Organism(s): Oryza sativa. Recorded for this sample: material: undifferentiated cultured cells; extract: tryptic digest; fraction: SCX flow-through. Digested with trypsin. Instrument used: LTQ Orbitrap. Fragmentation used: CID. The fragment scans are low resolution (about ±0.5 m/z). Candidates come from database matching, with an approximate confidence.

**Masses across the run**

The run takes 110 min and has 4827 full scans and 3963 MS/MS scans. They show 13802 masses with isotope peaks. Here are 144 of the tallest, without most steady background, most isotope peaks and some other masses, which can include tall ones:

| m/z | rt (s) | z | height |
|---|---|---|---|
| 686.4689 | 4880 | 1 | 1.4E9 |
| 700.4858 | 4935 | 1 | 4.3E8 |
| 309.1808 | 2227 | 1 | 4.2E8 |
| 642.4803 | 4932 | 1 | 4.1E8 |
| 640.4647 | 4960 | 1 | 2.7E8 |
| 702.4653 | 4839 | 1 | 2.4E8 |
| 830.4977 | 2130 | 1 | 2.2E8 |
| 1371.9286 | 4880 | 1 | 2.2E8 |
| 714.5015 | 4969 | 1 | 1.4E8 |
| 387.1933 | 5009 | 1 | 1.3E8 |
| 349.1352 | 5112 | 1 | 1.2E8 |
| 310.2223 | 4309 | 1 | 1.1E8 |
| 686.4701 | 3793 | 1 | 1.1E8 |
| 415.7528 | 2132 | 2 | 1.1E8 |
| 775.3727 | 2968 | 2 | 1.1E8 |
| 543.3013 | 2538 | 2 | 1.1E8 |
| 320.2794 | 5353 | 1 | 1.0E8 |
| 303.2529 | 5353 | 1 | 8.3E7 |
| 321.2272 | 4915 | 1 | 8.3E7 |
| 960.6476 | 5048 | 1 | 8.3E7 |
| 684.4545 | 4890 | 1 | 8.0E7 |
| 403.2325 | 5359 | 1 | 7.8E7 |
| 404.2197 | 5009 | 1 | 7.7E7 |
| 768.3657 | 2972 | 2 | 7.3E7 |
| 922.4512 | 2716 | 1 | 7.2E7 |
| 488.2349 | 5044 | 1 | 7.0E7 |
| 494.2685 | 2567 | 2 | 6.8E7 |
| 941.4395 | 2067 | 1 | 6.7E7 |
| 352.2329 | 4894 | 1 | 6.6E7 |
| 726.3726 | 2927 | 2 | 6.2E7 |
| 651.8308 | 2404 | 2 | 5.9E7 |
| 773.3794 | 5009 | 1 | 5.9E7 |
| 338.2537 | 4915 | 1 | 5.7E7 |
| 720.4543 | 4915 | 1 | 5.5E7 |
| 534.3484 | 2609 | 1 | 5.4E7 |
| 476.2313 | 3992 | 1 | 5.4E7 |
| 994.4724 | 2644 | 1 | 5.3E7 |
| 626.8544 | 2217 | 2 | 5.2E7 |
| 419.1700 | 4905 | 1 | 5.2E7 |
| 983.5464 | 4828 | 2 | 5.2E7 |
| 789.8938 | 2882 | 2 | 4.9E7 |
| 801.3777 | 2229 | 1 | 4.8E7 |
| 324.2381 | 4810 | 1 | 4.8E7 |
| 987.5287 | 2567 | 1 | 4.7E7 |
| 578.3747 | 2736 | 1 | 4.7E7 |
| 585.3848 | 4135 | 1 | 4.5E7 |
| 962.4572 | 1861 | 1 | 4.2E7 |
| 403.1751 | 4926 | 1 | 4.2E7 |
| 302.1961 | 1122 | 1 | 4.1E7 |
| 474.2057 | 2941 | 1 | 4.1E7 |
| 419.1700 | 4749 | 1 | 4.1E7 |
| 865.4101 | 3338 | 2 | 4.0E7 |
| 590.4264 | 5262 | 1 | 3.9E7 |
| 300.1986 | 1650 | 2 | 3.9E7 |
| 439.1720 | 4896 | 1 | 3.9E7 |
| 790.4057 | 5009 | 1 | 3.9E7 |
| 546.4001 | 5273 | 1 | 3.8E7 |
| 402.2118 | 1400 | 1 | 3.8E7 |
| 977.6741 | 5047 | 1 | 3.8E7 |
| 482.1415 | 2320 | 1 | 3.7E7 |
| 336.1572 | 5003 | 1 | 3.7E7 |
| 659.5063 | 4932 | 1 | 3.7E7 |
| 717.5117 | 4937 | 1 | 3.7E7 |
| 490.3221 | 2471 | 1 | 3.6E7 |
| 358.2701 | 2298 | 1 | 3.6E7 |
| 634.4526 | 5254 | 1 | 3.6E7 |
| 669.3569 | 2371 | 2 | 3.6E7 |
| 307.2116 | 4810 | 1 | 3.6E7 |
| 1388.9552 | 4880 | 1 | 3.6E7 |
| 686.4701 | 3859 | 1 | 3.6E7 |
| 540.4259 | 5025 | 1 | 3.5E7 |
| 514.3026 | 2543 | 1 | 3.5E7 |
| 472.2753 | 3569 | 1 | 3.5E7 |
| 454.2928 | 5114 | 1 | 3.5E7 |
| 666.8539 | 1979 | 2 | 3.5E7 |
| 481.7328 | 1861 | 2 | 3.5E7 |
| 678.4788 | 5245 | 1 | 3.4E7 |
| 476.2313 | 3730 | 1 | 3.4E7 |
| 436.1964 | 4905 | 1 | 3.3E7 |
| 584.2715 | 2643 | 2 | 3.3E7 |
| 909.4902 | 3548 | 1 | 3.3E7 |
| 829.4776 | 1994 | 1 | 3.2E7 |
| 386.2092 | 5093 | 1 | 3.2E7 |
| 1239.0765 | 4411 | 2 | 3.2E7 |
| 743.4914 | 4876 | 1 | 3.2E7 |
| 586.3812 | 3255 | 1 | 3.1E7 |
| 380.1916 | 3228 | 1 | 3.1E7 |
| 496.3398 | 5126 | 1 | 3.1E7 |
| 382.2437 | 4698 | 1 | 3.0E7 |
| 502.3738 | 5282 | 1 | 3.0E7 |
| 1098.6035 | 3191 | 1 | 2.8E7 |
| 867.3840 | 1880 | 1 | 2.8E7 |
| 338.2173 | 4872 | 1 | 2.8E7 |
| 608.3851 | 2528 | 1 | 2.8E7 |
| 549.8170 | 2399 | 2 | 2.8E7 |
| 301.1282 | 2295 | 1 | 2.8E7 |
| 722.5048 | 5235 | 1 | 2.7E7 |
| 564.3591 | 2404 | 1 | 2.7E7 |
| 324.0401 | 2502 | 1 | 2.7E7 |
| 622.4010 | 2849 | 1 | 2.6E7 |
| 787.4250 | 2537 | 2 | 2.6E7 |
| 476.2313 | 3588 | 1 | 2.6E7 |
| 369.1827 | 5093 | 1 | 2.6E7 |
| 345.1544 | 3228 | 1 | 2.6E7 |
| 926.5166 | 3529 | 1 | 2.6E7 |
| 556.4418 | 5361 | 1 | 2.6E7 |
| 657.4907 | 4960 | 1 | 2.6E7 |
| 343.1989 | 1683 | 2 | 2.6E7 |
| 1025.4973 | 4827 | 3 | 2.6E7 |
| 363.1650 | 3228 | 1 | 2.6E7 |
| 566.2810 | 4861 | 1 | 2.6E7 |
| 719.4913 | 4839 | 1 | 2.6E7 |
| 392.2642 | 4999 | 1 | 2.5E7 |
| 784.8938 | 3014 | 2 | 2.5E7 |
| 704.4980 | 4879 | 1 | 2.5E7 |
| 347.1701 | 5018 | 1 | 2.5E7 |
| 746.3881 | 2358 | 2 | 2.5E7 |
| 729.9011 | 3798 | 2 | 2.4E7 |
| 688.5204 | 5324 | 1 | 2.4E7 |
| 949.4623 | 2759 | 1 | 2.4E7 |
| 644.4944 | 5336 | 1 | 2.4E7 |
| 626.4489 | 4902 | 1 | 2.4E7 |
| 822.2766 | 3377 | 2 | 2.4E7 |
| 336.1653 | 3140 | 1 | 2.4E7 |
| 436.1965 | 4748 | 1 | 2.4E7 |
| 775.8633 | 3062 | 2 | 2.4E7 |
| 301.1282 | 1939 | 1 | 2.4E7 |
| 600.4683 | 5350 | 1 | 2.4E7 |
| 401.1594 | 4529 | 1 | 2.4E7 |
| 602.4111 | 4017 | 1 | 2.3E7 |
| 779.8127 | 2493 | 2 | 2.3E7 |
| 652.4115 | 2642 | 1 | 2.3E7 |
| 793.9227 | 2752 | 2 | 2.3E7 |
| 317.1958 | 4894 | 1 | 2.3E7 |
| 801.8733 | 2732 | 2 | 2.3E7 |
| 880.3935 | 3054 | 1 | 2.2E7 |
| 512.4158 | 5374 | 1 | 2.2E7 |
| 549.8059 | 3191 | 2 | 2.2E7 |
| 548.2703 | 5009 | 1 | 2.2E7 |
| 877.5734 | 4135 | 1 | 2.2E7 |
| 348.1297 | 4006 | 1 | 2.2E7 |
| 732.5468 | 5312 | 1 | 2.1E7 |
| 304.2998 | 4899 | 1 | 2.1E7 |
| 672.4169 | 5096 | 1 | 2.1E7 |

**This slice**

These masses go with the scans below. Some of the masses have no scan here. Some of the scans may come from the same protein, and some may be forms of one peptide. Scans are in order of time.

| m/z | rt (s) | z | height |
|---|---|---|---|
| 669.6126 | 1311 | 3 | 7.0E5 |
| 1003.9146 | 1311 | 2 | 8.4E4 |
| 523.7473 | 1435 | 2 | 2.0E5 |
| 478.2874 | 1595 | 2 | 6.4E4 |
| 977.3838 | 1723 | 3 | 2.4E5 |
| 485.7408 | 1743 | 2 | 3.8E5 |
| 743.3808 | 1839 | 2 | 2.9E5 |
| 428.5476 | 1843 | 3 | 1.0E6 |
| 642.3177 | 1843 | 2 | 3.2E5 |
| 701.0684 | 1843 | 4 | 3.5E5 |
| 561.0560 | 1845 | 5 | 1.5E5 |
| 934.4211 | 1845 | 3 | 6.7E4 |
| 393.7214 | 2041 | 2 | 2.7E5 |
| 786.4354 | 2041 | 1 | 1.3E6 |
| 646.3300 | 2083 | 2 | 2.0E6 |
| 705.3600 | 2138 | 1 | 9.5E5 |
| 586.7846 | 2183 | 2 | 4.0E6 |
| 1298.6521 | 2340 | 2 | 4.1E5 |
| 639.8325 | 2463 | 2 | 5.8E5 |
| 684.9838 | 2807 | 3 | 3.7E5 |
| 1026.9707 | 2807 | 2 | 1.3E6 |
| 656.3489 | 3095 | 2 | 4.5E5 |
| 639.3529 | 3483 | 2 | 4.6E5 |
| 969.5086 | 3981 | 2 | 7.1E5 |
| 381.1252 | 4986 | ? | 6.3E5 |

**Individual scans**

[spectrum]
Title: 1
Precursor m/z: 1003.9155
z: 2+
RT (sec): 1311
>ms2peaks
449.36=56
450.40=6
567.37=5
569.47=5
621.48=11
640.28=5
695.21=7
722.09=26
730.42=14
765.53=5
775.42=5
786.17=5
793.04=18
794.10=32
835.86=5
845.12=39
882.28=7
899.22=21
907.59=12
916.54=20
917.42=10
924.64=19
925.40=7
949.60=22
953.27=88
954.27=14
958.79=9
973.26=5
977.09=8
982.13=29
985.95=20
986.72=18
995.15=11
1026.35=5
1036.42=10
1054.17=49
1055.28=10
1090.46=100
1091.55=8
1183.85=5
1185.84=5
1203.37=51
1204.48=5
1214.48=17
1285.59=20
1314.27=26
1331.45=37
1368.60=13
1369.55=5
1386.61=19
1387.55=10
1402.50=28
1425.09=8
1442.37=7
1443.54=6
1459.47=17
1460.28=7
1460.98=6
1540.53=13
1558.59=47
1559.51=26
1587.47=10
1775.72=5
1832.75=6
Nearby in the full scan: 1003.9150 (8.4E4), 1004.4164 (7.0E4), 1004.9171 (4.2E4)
Call: TGC[+57.0215]TGAGAQLHC[+57.0215]ATGDC[+57.0215]GGR
Assignment confidence: 99%
Other candidates: nothing close
From: Os01g0839900 protein (Os01g0839900, A0A8J8Y991)
Marked peaks: 449.36 is y4, 450.40 is y4 M+1, 722.09 is y7, 730.42 is y14^2, 775.42 is y8-H2O, 786.17 is b9-H2O, 793.04 is y8, 794.10 is y16^2, 835.86 is y17-H2O^2, 845.12 is y17^2, 899.22 is b10-H2O, 953.27 is y9, 954.27 is y9 M+1, 995.15 is precursor-H2O^2, 1026.35 is a11, 1036.42 is b11-H2O, 1054.17 is b11, 1055.28 is b11 M+1, 1090.46 is y10, 1091.55 is y10 M+1, 1203.37 is y11, 1204.48 is y11 M+1, 1214.48 is b12, 1285.59 is b13, 1331.45 is y12, 1368.60 is b14-H2O, 1386.61 is b14, 1387.55 is b14 M+1, 1402.50 is y13, 1442.37 is y14-NH3, 1459.47 is y14, 1460.28 is y14 M+1, 1540.53 is b16-H2O, 1558.59 is b16, 1559.51 is b16 M+1, 1587.47 is y16, 1775.72 is b18, 1832.75 is b19

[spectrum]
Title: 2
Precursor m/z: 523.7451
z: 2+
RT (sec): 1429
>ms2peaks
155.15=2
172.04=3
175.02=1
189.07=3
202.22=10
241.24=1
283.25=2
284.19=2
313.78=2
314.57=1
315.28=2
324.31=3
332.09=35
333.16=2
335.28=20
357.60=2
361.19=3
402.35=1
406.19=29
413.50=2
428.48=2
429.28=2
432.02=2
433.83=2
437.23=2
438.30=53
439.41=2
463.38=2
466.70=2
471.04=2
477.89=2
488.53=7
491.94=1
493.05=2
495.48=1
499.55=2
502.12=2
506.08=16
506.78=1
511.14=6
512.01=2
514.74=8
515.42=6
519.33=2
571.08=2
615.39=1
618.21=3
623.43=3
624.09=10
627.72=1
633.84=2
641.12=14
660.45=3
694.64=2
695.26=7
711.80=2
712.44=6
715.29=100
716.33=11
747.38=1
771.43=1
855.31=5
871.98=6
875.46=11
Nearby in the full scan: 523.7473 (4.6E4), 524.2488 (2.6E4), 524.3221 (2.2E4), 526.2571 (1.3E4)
Call: GNC[+57.0215]PVLAC[+57.0215]R
Assignment confidence: 99%
Other candidates: nothing close
From: Os01g0839900 protein (Os01g0839900, A0A8J8Y991)
Marked peaks: 172.04 is b2, 332.09 is b3, 335.28 is y2, 406.19 is y3, 438.30 is y7^2, 511.14 is b5-NH3, 512.01 is b5-NH3 M+1, 514.74 is precursor-H2O^2, 618.21 is y5, 623.43 is b6-H2O, 624.09 is b6-NH3, 641.12 is b6, 695.26 is b7-NH3, 712.44 is b7, 715.29 is y6, 716.33 is y6 M+1, 855.31 is b8-NH3, 875.46 is y7

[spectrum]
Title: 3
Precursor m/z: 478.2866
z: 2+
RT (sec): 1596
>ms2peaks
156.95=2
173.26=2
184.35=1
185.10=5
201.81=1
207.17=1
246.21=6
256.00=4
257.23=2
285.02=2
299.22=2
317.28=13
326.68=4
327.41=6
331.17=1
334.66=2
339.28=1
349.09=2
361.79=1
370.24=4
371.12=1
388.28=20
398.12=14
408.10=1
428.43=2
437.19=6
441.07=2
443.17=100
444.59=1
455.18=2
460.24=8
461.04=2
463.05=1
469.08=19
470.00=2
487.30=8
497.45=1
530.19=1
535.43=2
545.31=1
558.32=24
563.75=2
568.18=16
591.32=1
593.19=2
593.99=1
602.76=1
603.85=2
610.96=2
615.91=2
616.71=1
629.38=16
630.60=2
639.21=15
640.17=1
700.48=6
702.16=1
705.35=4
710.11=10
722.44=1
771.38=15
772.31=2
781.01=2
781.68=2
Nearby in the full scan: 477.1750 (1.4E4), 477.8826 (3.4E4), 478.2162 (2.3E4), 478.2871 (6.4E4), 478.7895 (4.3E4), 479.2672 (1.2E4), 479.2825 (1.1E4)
Call: LAAAAAVAAAR
Assignment confidence: 99%
Other candidates: nothing close
From: Os01g0139200 protein (Os01g0139200, A0A9K3Y8D8)
Marked peaks: 185.10 is b2, 246.21 is y2, 256.00 is b3, 317.28 is y3, 388.28 is y4, 398.12 is b5, 487.30 is y5, 558.32 is y6, 568.18 is b7, 629.38 is y7, 639.21 is b8, 640.17 is b8 M+1, 700.48 is y8, 771.38 is y9, 772.31 is y9 M+1

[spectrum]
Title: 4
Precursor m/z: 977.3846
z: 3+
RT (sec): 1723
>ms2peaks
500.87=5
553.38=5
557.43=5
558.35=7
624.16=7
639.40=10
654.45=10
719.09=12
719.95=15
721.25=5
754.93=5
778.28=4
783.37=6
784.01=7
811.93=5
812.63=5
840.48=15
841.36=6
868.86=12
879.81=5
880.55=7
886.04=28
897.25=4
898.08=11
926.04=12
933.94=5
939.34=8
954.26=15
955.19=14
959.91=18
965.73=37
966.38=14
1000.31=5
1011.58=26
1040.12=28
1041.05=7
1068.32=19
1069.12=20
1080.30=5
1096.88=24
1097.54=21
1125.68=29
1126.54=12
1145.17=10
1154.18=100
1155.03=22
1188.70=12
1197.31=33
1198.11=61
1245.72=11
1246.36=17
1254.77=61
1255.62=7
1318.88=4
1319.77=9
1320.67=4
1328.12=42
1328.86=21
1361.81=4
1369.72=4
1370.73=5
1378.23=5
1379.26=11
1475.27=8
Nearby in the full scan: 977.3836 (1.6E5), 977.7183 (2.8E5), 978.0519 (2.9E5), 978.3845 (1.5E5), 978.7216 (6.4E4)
Call: DC[+57.0215]FNSGGGGGGGGGGGGGGAC[+57.0215]YNC[+57.0215]GETGHLAR
Assignment confidence: 99%
Other candidates: nothing close
From: Glycine-rich protein 2 (OJ1020_C02.12, A0A0P0VE43)
Marked peaks: 500.87 is y9^2, 553.38 is y5, 624.16 is b5, 639.40 is y11^2, 654.45 is y6, 721.25 is b7-NH3, 754.93 is y13^2, 778.28 is b8-NH3, 811.93 is y15^2, 840.48 is y8 or y16^2, 868.86 is y17^2, 886.04 is y30^3, 897.25 is y18^2, 926.04 is y19^2, 954.26 is y20^2, 965.73 is b23^2, 966.38 is b11, 1000.31 is y9, 1011.58 is y22^2, 1040.12 is y23^2, 1068.32 is y24^2, 1080.30 is b13, 1096.88 is y25^2, 1125.68 is y26^2, 1145.17 is y27-H2O^2, 1154.18 is y27^2, 1197.31 is y28^2, 1245.72 is y29-H2O^2, 1254.77 is y29^2, 1328.12 is y30^2

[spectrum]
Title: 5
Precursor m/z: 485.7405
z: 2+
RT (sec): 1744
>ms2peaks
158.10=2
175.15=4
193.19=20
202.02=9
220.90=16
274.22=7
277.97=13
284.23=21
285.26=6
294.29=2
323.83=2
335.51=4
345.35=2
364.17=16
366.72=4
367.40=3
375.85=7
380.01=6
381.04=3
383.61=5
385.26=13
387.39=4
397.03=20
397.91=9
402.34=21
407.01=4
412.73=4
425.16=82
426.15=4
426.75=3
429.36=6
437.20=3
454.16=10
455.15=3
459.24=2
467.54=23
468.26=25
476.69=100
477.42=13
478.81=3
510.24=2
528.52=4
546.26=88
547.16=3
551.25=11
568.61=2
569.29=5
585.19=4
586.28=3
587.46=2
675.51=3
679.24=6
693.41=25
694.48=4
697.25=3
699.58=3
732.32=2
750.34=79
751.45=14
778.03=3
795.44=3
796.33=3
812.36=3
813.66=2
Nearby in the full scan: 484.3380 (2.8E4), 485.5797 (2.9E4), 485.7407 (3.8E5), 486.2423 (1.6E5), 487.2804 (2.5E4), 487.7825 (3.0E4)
Call: GYGFGSGAVR
Assignment confidence: 99%
Other candidates: nothing close
From: Os02g0203700 protein (Os02g0203700, A3A4B0)
Marked peaks: 158.10 is y1-NH3, 175.15 is y1, 193.19 is a2, 220.90 is b2, 274.22 is y2, 277.97 is b3, 345.35 is y3, 385.26 is y4-NH3, 397.03 is a4, 402.34 is y4, 425.16 is b4, 426.15 is b4 M+1, 454.16 is a5, 476.69 is precursor-H2O^2, 546.26 is y6, 547.16 is y6 M+1, 551.25 is b6-H2O, 569.29 is b6, 679.24 is b8-H2O, 693.41 is y7, 694.48 is y7 M+1, 697.25 is b8, 732.32 is y8-H2O, 750.34 is y8, 751.45 is y8 M+1

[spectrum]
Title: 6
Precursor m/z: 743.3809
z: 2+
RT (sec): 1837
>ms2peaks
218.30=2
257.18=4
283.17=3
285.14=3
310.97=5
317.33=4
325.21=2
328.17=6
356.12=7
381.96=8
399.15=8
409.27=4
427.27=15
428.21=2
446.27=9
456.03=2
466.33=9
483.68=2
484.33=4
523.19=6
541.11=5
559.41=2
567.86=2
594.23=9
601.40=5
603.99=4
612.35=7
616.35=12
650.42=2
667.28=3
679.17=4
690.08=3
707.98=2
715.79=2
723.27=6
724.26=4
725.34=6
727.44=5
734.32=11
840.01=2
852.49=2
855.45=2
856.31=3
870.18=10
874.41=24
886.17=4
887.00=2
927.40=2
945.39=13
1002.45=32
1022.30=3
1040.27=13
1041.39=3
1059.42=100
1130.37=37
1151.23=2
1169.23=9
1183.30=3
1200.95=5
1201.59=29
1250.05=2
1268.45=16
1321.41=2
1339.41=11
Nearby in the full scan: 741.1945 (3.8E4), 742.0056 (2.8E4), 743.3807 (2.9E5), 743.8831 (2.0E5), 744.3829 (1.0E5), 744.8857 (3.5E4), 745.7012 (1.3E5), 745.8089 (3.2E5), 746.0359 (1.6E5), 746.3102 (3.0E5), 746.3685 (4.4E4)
Call: AGGVAAGGAEEGLEVAK
Assignment confidence: 99%
Other candidates: nothing close
From: DEAD-box ATP-dependent RNA helicase 9 (Os12g0611200, Q0ILZ4)
Marked peaks: 257.18 is a4, 285.14 is b4, 317.33 is y3, 328.17 is a5, 356.12 is b5, 399.15 is a6, 409.27 is b6-H2O, 427.27 is b6, 446.27 is y4, 456.03 is a7, 466.33 is b7-H2O, 484.33 is b7, 523.19 is b8-H2O, 559.41 is y5, 594.23 is b9-H2O, 601.40 is y13^2, 612.35 is b9, 616.35 is y6, 723.27 is b10-H2O, 727.44 is y7-H2O, 734.32 is precursor-H2O^2, 856.31 is y8-H2O, 870.18 is b11, 874.41 is y8, 945.39 is y9, 1002.45 is y10, 1022.30 is b13-H2O, 1040.27 is b13, 1059.42 is y11, 1130.37 is y12, 1169.23 is b14, 1201.59 is y13, 1268.45 is b15, 1339.41 is b16

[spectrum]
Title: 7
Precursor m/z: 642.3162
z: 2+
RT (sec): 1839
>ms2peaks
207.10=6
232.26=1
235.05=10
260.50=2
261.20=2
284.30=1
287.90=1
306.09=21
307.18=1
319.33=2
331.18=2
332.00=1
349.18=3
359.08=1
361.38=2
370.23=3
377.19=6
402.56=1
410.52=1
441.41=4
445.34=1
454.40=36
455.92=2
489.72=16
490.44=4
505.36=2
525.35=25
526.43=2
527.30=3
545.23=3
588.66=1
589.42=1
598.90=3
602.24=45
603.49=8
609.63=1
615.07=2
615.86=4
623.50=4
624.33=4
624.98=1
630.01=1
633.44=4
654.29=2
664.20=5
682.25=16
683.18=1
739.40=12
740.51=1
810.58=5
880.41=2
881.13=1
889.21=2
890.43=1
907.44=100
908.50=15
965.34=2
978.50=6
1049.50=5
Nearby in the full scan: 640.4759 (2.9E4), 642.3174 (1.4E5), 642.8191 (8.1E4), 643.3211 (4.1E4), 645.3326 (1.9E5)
Call: SFAAPAHPWSGR
Assignment confidence: 99%
Other candidates: nothing close
From: Os01g0839900 protein (Os01g0839900, A0A8J8Y991)
Marked peaks: 207.10 is a2, 235.05 is b2, 306.09 is b3, 349.18 is a4, 370.23 is y6^2, 377.19 is b4, 454.40 is y8^2, 489.72 is y9^2, 505.36 is y4, 525.35 is y10^2, 527.30 is b6-H2O, 545.23 is b6, 598.90 is y11^2, 602.24 is y5, 633.44 is precursor-H2O^2, 682.25 is b7, 683.18 is b7 M+1, 739.40 is y6, 740.51 is y6 M+1, 907.44 is y8, 908.50 is y8 M+1, 965.34 is b9, 978.50 is y9, 1049.50 is y10

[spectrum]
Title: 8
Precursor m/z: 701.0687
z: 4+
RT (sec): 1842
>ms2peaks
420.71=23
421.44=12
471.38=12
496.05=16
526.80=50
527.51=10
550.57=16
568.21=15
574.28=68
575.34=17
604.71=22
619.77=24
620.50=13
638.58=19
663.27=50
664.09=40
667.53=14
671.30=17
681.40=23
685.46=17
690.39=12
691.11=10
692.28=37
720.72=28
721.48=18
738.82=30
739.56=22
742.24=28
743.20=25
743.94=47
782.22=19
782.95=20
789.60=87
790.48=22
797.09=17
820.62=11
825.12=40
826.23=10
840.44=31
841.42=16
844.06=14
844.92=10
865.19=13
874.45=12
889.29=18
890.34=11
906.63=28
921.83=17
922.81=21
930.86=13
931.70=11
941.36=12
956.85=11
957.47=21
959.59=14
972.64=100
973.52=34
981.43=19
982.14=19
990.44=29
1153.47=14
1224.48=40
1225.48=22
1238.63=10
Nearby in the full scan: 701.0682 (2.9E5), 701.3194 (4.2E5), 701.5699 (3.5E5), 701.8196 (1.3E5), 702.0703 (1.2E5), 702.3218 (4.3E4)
Call: REC[+57.0215]PQAFTYAHDSPSLTHEC[+57.0215]AAPR
Assignment confidence: 99%
Other candidates: nothing close
From: Os01g0839900 protein (Os01g0839900, A0A8J8Y991)
Marked peaks: 471.38 is y8^2, 526.80 is y14^3, 574.28 is y5, 575.34 is y5 M+1, 638.58 is y17^3, 663.27 is y12^2, 671.30 is b5, 720.72 is y13^2, 738.82 is b12^2, 742.24 is b6, 789.60 is y14^2, 825.12 is y15^2, 840.44 is y7, 841.42 is y7 M+1, 874.45 is b15^2, 889.29 is b7, 890.34 is b7 M+1, 906.63 is y16^2, 930.86 is b16^2, 941.36 is y8, 956.85 is y17^2, 972.64 is b17-H2O^2, 981.43 is b17^2, 990.44 is b8, 1153.47 is b9, 1224.48 is b10, 1225.48 is b10 M+1, 1238.63 is y11

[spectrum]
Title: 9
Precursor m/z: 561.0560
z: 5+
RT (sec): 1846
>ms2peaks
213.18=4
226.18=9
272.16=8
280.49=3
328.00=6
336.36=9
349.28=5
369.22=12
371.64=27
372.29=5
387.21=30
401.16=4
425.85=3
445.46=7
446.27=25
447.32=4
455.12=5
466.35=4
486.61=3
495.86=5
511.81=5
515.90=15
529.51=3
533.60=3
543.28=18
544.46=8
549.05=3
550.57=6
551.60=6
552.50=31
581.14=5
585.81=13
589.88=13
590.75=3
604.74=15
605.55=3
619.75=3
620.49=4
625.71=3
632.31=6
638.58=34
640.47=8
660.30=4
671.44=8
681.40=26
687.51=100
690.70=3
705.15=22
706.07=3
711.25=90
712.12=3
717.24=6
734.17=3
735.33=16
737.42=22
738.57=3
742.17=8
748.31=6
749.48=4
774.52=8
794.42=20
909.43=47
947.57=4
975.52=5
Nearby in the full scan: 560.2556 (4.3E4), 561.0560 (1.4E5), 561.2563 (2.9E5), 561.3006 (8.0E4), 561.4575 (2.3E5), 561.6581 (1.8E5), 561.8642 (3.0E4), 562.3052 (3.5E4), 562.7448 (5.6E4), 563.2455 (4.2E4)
The same neutral mass as scan 8, at another charge and at about the same time. The peaks in common include that scan's b5, b6 and y17^3.
Call: REC[+57.0215]PQAFTYAHDSPSLTHEC[+57.0215]AAPR
Assignment confidence: 98%
Other candidates: nothing close
From: Os01g0839900 protein (Os01g0839900, A0A8J8Y991)
Marked peaks: 272.16 is y2, 336.36 is b5^2, 371.64 is b6^2, 446.27 is b3, 447.32 is b3 M+1, 543.28 is b4, 544.46 is b4 M+1, 604.74 is y16^3, 638.58 is y17^3, 671.44 is b5, 681.40 is b11^2, 687.51 is y18^3, 711.25 is y19^3, 742.17 is b6

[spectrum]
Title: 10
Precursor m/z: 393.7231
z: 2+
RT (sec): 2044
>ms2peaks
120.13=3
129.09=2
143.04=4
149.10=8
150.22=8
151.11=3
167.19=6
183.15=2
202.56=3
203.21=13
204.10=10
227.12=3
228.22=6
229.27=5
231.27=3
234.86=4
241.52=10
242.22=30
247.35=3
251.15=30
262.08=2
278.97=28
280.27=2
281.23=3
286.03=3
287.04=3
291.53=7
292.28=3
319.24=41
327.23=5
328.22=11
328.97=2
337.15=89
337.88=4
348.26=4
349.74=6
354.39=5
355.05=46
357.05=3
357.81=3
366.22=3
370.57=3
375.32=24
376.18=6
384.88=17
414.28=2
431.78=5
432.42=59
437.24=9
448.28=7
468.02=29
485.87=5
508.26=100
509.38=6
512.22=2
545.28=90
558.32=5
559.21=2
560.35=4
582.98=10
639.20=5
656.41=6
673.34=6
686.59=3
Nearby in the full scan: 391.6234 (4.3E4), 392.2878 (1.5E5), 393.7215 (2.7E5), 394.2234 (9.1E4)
Call: [+42.0106]-AQIIDGK
Assignment confidence: 95%
Other candidates: nothing close
From: Uncharacterized protein (OsJ_17144, B9FHE0)
Marked peaks: 129.09 is y1-H2O, 242.22 is b2, 319.24 is y3, 327.23 is a3, 328.22 is y6-H2O^2, 337.15 is b3-H2O or y6^2, 355.05 is b3, 384.88 is precursor-H2O^2, 414.28 is y4-H2O, 432.42 is y4, 468.02 is b4, 545.28 is y5, 673.34 is y6

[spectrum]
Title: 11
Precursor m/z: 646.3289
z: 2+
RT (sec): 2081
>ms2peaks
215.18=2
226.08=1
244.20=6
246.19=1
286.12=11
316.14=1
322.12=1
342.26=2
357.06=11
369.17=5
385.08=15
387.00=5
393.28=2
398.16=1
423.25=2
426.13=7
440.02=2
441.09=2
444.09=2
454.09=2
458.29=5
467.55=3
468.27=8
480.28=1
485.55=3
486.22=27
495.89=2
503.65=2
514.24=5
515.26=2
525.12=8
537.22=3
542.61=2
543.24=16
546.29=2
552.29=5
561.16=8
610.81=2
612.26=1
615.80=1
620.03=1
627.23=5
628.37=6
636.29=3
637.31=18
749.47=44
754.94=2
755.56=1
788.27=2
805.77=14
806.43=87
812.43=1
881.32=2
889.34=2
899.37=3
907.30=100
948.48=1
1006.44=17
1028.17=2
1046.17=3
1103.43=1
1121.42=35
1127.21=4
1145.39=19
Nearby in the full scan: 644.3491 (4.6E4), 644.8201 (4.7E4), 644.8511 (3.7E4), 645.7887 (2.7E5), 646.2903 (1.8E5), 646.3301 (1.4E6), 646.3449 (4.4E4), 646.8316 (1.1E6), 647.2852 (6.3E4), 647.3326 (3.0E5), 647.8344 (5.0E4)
Call: AVDVTGPDGSFVK
Assignment confidence: 99%
Other candidates: nothing close
From: Glycine-rich protein 2 (OJ1020_C02.12, A0A0P0VE43)
Marked peaks: 286.12 is b3, 357.06 is a4, 385.08 is b4, 454.09 is y9^2, 458.29 is a5, 468.27 is b5-H2O, 486.22 is b5, 525.12 is b6-H2O, 537.22 is y5, 543.24 is b6, 561.16 is y11^2, 637.31 is precursor-H2O^2, 749.47 is y7, 788.27 is y8-H2O, 806.43 is y8, 881.32 is b10-H2O, 889.34 is y9-H2O, 899.37 is b10, 907.30 is y9, 1006.44 is y10, 1121.42 is y11, 1145.39 is b12

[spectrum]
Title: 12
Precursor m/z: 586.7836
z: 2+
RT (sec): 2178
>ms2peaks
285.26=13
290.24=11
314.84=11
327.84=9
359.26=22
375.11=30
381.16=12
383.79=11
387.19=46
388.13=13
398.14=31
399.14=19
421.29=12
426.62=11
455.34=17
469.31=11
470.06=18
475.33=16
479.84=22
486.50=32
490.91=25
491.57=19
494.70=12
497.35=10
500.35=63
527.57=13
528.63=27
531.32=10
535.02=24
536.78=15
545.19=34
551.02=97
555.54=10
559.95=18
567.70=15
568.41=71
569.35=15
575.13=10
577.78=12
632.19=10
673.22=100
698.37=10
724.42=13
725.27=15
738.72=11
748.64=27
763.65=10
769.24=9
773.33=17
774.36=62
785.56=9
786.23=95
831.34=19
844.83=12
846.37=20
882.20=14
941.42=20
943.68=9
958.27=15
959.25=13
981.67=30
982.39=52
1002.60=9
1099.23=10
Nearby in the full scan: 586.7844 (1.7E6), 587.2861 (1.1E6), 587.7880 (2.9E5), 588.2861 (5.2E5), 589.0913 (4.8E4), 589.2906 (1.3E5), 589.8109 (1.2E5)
Call: IVNC[+57.0215]GELPVDG
Assignment confidence: 80%
Other candidates: other - 20%
From: Peptidyl-prolyl cis-trans isomerase (OsJ_01342, B9EVK2), if the peptide is right
Marked peaks: 290.24 is y3, 387.19 is y4, 388.13 is y4 M+1, 469.31 is b4-H2O, 470.06 is b4-NH3, 500.35 is y5, 577.78 is precursor-H2O^2, 673.22 is b6, 769.24 is b7-NH3, 786.23 is b7, 846.37 is y8, 982.39 is b9

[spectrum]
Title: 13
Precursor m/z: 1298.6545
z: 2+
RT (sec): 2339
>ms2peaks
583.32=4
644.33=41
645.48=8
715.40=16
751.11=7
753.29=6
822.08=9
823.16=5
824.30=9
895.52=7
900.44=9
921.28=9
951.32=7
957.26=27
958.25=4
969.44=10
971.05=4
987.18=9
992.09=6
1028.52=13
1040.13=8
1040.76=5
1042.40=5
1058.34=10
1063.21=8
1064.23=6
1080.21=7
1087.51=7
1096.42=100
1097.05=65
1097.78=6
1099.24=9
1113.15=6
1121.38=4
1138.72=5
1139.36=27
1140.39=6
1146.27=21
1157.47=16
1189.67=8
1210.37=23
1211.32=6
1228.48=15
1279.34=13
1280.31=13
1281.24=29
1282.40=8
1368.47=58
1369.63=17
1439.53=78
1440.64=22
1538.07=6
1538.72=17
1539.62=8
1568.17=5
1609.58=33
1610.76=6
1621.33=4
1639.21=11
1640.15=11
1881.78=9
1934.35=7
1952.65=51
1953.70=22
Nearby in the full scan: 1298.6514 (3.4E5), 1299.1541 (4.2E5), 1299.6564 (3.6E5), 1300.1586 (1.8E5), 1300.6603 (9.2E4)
Call: FASVPSGGGGGIAVAAPTAAGGGAAPAEEAK
Assignment confidence: 90%
Other candidates: nothing close
From: Uncharacterized protein (OsJ_18721, B9FPV2)
Marked peaks: 644.33 is y6, 645.48 is y6 M+1, 715.40 is y7, 900.44 is y10, 957.26 is y11, 958.25 is y11 M+1, 969.44 is b12-H2O, 987.18 is b12, 1028.52 is y12, 1058.34 is b13, 1087.51 is y27-H2O^2, 1096.42 is y27^2, 1099.24 is y13, 1139.36 is b14-H2O, 1140.39 is b14-H2O M+1, 1146.27 is y28^2, 1157.47 is b14, 1189.67 is y29^2, 1210.37 is b15-H2O, 1211.32 is b15-H2O M+1, 1228.48 is b15, 1279.34 is y15-H2O, 1280.31 is y15-H2O M+1, 1368.47 is y16, 1369.63 is y16 M+1, 1439.53 is y17, 1440.64 is y17 M+1, 1538.72 is y18, 1539.62 is y18 M+1, 1609.58 is y19, 1610.76 is y19 M+1, 1881.78 is b24, 1952.65 is b25, 1953.70 is b25 M+1

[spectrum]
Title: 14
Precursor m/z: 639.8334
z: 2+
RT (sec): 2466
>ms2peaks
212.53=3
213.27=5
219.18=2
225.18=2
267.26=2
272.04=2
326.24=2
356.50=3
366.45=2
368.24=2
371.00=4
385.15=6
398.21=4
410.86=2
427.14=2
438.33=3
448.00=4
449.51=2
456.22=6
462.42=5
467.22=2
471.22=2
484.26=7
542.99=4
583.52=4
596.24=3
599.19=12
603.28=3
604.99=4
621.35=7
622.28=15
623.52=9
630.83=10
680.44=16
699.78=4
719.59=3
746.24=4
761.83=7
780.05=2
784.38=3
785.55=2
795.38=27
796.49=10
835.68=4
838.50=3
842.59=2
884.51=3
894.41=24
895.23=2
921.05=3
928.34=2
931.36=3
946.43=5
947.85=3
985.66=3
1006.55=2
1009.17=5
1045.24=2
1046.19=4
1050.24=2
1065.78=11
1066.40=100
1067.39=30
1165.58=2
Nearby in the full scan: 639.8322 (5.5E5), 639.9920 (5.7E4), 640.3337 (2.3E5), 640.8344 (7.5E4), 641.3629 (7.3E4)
Call: LVGDVDFAEVSK
Assignment confidence: 99%
Other candidates: nothing close
From: Uncharacterized protein (OsJ_17144, B9FHE0)
Marked peaks: 213.27 is b2, 385.15 is b4, 398.21 is y7^2, 456.22 is a5, 462.42 is y4, 484.26 is b5, 599.19 is b6, 630.83 is precursor-H2O^2, 680.44 is y6, 746.24 is b7, 795.38 is y7, 796.49 is y7 M+1, 894.41 is y8, 895.23 is y8 M+1, 928.34 is b9-H2O, 946.43 is b9, 1066.40 is y10, 1067.39 is y10 M+1, 1165.58 is y11

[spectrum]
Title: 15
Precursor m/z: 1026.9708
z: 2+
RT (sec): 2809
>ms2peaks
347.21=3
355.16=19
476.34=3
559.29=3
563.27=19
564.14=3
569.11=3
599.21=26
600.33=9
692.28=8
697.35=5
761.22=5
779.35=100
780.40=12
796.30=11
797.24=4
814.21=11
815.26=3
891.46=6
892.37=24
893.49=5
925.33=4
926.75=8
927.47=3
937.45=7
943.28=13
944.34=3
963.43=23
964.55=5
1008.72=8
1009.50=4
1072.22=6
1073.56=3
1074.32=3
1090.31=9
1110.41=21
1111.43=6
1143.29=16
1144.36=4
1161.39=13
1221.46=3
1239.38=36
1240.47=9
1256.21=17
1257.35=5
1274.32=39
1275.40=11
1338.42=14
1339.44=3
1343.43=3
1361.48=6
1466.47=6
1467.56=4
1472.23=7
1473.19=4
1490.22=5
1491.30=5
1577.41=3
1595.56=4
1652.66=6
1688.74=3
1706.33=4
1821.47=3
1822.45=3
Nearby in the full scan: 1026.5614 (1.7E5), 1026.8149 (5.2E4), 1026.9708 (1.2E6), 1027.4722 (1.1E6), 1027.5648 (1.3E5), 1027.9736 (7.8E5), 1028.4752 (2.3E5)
Call: SLAEGEQVEFAISESEDGR
Assignment confidence: 99%
Other candidates: nothing close
From: Glycine-rich protein 2 (OJ1020_C02.12, A0A0P0VE43)
Marked peaks: 347.21 is y3, 559.29 is a6, 563.27 is y5, 564.14 is y5 M+1, 569.11 is b6-H2O, 692.28 is y6, 697.35 is b7-H2O, 761.22 is y7-H2O, 779.35 is y7, 780.40 is y7 M+1, 796.30 is b8-H2O, 814.21 is b8, 815.26 is b8 M+1, 891.46 is y16^2, 892.37 is y8, 893.49 is y8 M+1, 925.33 is b9-H2O, 926.75 is y17^2, 943.28 is b9, 944.34 is b9 M+1, 963.43 is y9, 964.55 is y9 M+1, 1072.22 is b10-H2O, 1090.31 is b10, 1110.41 is y10, 1111.43 is y10 M+1, 1143.29 is b11-H2O, 1161.39 is b11, 1221.46 is y11-H2O, 1239.38 is y11, 1240.47 is y11 M+1, 1274.32 is b12, 1275.40 is b12 M+1, 1338.42 is y12, 1339.44 is y12 M+1, 1343.43 is b13-H2O, 1361.48 is b13, 1466.47 is y13, 1467.56 is y13 M+1, 1595.56 is y14, 1652.66 is y15, 1688.74 is b16-H2O, 1821.47 is b17, 1822.45 is b17 M+1

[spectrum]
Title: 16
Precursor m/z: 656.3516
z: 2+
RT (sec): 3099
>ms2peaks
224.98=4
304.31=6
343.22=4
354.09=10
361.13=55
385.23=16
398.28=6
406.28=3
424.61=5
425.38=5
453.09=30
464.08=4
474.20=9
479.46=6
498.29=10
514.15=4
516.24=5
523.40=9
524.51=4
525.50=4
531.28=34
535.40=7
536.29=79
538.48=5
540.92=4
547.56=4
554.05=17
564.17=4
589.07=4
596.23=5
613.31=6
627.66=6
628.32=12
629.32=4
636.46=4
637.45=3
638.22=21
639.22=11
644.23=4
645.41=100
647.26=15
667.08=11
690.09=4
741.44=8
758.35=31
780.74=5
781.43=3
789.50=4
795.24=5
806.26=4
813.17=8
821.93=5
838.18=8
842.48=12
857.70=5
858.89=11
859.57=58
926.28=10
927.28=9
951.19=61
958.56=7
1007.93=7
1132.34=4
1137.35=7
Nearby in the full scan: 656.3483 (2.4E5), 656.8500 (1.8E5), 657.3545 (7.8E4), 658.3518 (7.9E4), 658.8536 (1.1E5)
Call: [-17.0265]-QLEVTINGIGER
Assignment confidence: 99%
Other candidates: nothing close
From: 2-isopropylmalate synthase (Os12g0138900, A0A8J8XWU7)
Marked peaks: 224.98 is b2, 343.22 is y3-H2O, 354.09 is b3, 361.13 is y3, 453.09 is b4, 474.20 is y4, 514.15 is y5-NH3, 531.28 is y5, 536.29 is b5-H2O, 554.05 is b5, 628.32 is y6-NH3, 629.32 is y6-NH3 M+1, 645.41 is y6, 647.26 is precursor-H2O^2, 667.08 is b6, 741.44 is y7-NH3, 758.35 is y7, 781.43 is b7, 838.18 is b8, 842.48 is y8-NH3, 859.57 is y8, 951.19 is b9, 958.56 is y9, 1137.35 is b11

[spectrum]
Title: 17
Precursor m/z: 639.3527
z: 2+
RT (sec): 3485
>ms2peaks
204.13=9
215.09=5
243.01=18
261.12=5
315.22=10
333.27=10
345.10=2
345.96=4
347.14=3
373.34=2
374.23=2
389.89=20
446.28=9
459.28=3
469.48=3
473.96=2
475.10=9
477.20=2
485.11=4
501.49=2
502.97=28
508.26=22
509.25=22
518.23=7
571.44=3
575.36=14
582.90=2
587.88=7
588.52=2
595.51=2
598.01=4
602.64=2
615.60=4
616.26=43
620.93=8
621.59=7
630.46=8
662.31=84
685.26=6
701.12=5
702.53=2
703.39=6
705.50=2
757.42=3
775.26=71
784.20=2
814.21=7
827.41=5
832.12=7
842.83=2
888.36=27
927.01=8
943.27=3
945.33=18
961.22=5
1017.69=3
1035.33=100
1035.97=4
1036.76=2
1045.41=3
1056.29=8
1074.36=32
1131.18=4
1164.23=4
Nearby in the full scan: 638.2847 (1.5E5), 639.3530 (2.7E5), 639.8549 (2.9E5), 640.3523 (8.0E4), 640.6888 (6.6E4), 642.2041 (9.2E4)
Call: LEFLLSELEGK
Assignment confidence: 99%
Other candidates: nothing close
From: Uncharacterized protein (OsJ_18721, B9FPV2)
Marked peaks: 204.13 is y2, 215.09 is a2, 243.01 is b2, 333.27 is y3, 389.89 is b3, 446.28 is y4, 475.10 is a4, 485.11 is b4-H2O, 502.97 is b4, 509.25 is y9-H2O^2, 518.23 is y9^2, 575.36 is y5, 616.26 is b5, 630.46 is precursor-H2O^2, 662.31 is y6, 685.26 is b6-H2O, 703.39 is b6, 757.42 is y7-H2O, 775.26 is y7, 814.21 is b7-H2O, 832.12 is b7, 888.36 is y8, 945.33 is b8, 1035.33 is y9, 1056.29 is b9-H2O, 1074.36 is b9

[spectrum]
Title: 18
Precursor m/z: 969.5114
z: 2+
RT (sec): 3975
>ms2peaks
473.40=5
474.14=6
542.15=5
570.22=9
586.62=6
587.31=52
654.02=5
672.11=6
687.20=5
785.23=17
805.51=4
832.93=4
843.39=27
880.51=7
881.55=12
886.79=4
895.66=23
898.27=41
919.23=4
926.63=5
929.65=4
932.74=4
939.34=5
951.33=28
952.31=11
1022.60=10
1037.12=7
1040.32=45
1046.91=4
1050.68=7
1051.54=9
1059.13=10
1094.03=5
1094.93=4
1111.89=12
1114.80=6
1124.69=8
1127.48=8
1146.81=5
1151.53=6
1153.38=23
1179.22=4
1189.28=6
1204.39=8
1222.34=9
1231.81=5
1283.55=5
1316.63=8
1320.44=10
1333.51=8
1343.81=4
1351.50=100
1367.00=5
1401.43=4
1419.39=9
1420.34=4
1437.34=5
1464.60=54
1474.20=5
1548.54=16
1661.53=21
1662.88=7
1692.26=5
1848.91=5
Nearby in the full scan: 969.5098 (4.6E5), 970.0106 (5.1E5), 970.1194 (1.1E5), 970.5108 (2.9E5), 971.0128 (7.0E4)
Call: NYPVLPTLPEPVVELEE
Assignment confidence: 99%
Other candidates: nothing close
From: Amidophosphoribosyltransferase (OsJ_18638, B9FIY6)
Marked peaks: 474.14 is b4, 570.22 is b5-NH3, 587.31 is b5, 785.23 is b7, 898.27 is b8, 1040.32 is y9, 1153.38 is y10, 1204.39 is b11-NH3, 1320.44 is b12, 1333.51 is y12-H2O, 1351.50 is y12, 1464.60 is y13, 1548.54 is b14

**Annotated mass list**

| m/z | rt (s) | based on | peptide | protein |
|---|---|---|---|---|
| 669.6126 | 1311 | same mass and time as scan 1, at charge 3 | TGC[+57.0215]TGAGAQLHC[+57.0215]ATGDC[+57.0215]GGR | Os01g0839900 protein (A0A8J8Y991) |
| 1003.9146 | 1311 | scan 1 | TGC[+57.0215]TGAGAQLHC[+57.0215]ATGDC[+57.0215]GGR | Os01g0839900 protein (A0A8J8Y991) |
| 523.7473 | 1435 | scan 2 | GNC[+57.0215]PVLAC[+57.0215]R | Os01g0839900 protein (A0A8J8Y991) |
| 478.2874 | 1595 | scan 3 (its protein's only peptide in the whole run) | LAAAAAVAAAR | Os01g0139200 protein (A0A9K3Y8D8) (rests on one peptide) |
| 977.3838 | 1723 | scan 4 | DC[+57.0215]FNSGGGGGGGGGGGGGGAC[+57.0215]YNC[+57.0215]GETGHLAR | Glycine-rich protein 2 (A0A0P0VE43) |
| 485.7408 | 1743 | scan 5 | GYGFGSGAVR | Os02g0203700 protein (A3A4B0) |
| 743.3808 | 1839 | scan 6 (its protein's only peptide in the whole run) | AGGVAAGGAEEGLEVAK | Os12g0611200 (rests on one peptide) |
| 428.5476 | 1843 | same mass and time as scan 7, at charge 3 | SFAAPAHPWSGR | Os01g0839900 protein (A0A8J8Y991) |
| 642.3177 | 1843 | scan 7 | SFAAPAHPWSGR | Os01g0839900 protein (A0A8J8Y991) |
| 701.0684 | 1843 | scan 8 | REC[+57.0215]PQAFTYAHDSPSLTHEC[+57.0215]AAPR | Os01g0839900 protein (A0A8J8Y991) |
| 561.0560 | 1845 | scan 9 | REC[+57.0215]PQAFTYAHDSPSLTHEC[+57.0215]AAPR | Os01g0839900 protein (A0A8J8Y991) |
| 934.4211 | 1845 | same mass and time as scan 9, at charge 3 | REC[+57.0215]PQAFTYAHDSPSLTHEC[+57.0215]AAPR | Os01g0839900 protein (A0A8J8Y991) |
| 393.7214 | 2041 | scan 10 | [+42.0106]-AQIIDGK | Uncharacterized protein (B9FHE0) |
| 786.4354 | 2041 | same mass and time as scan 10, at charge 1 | [+42.0106]-AQIIDGK | Uncharacterized protein (B9FHE0) |
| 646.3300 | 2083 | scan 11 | AVDVTGPDGSFVK | Glycine-rich protein 2 (A0A0P0VE43) |
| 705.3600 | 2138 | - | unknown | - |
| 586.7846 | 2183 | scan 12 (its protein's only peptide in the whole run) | IVNC[+57.0215]GELPVDG (uncertain) | Peptidyl-prolyl cis-trans isomerase (B9EVK2), if the peptide is right (rests on one peptide) |
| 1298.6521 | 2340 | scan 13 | FASVPSGGGGGIAVAAPTAAGGGAAPAEEAK | Uncharacterized protein (B9FPV2) |
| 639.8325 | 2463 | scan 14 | LVGDVDFAEVSK | Uncharacterized protein (B9FHE0) |
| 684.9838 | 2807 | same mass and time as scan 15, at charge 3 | SLAEGEQVEFAISESEDGR | Glycine-rich protein 2 (A0A0P0VE43) |
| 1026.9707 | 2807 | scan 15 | SLAEGEQVEFAISESEDGR | Glycine-rich protein 2 (A0A0P0VE43) |
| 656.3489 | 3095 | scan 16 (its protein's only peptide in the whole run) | [-17.0265]-QLEVTINGIGER | 2-isopropylmalate synthase (A0A8J8XWU7) (rests on one peptide) |
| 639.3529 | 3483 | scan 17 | LEFLLSELEGK | Uncharacterized protein (B9FPV2) |
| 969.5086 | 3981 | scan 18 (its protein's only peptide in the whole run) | NYPVLPTLPEPVVELEE | Amidophosphoribosyltransferase (B9FIY6) (rests on one peptide) |
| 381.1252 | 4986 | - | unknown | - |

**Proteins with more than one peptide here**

- Scans 1, 2, 7, 8 and 9: 4 peptides of Os01g0839900 protein (Os01g0839900, A0A8J8Y991). These scans cover residues 66-77, 82-101, 150-158 and 216-239 of its 247 residues.
- Scans 4, 11 and 15: 3 peptides of Glycine-rich protein 2 (OJ1020_C02.12, A0A0P0VE43). These scans cover residues 46-64, 67-79 and 173-204 of its 241 residues.
- Scans 10 and 14: 2 peptides of Uncharacterized protein (OsJ_17144, B9FHE0). These scans cover residues 2-8 and 361-372 of its 406 residues.
- Scans 13 and 17: 2 peptides of Uncharacterized protein (OsJ_18721, B9FPV2). These scans cover residues 123-133 and 146-176 of its 308 residues.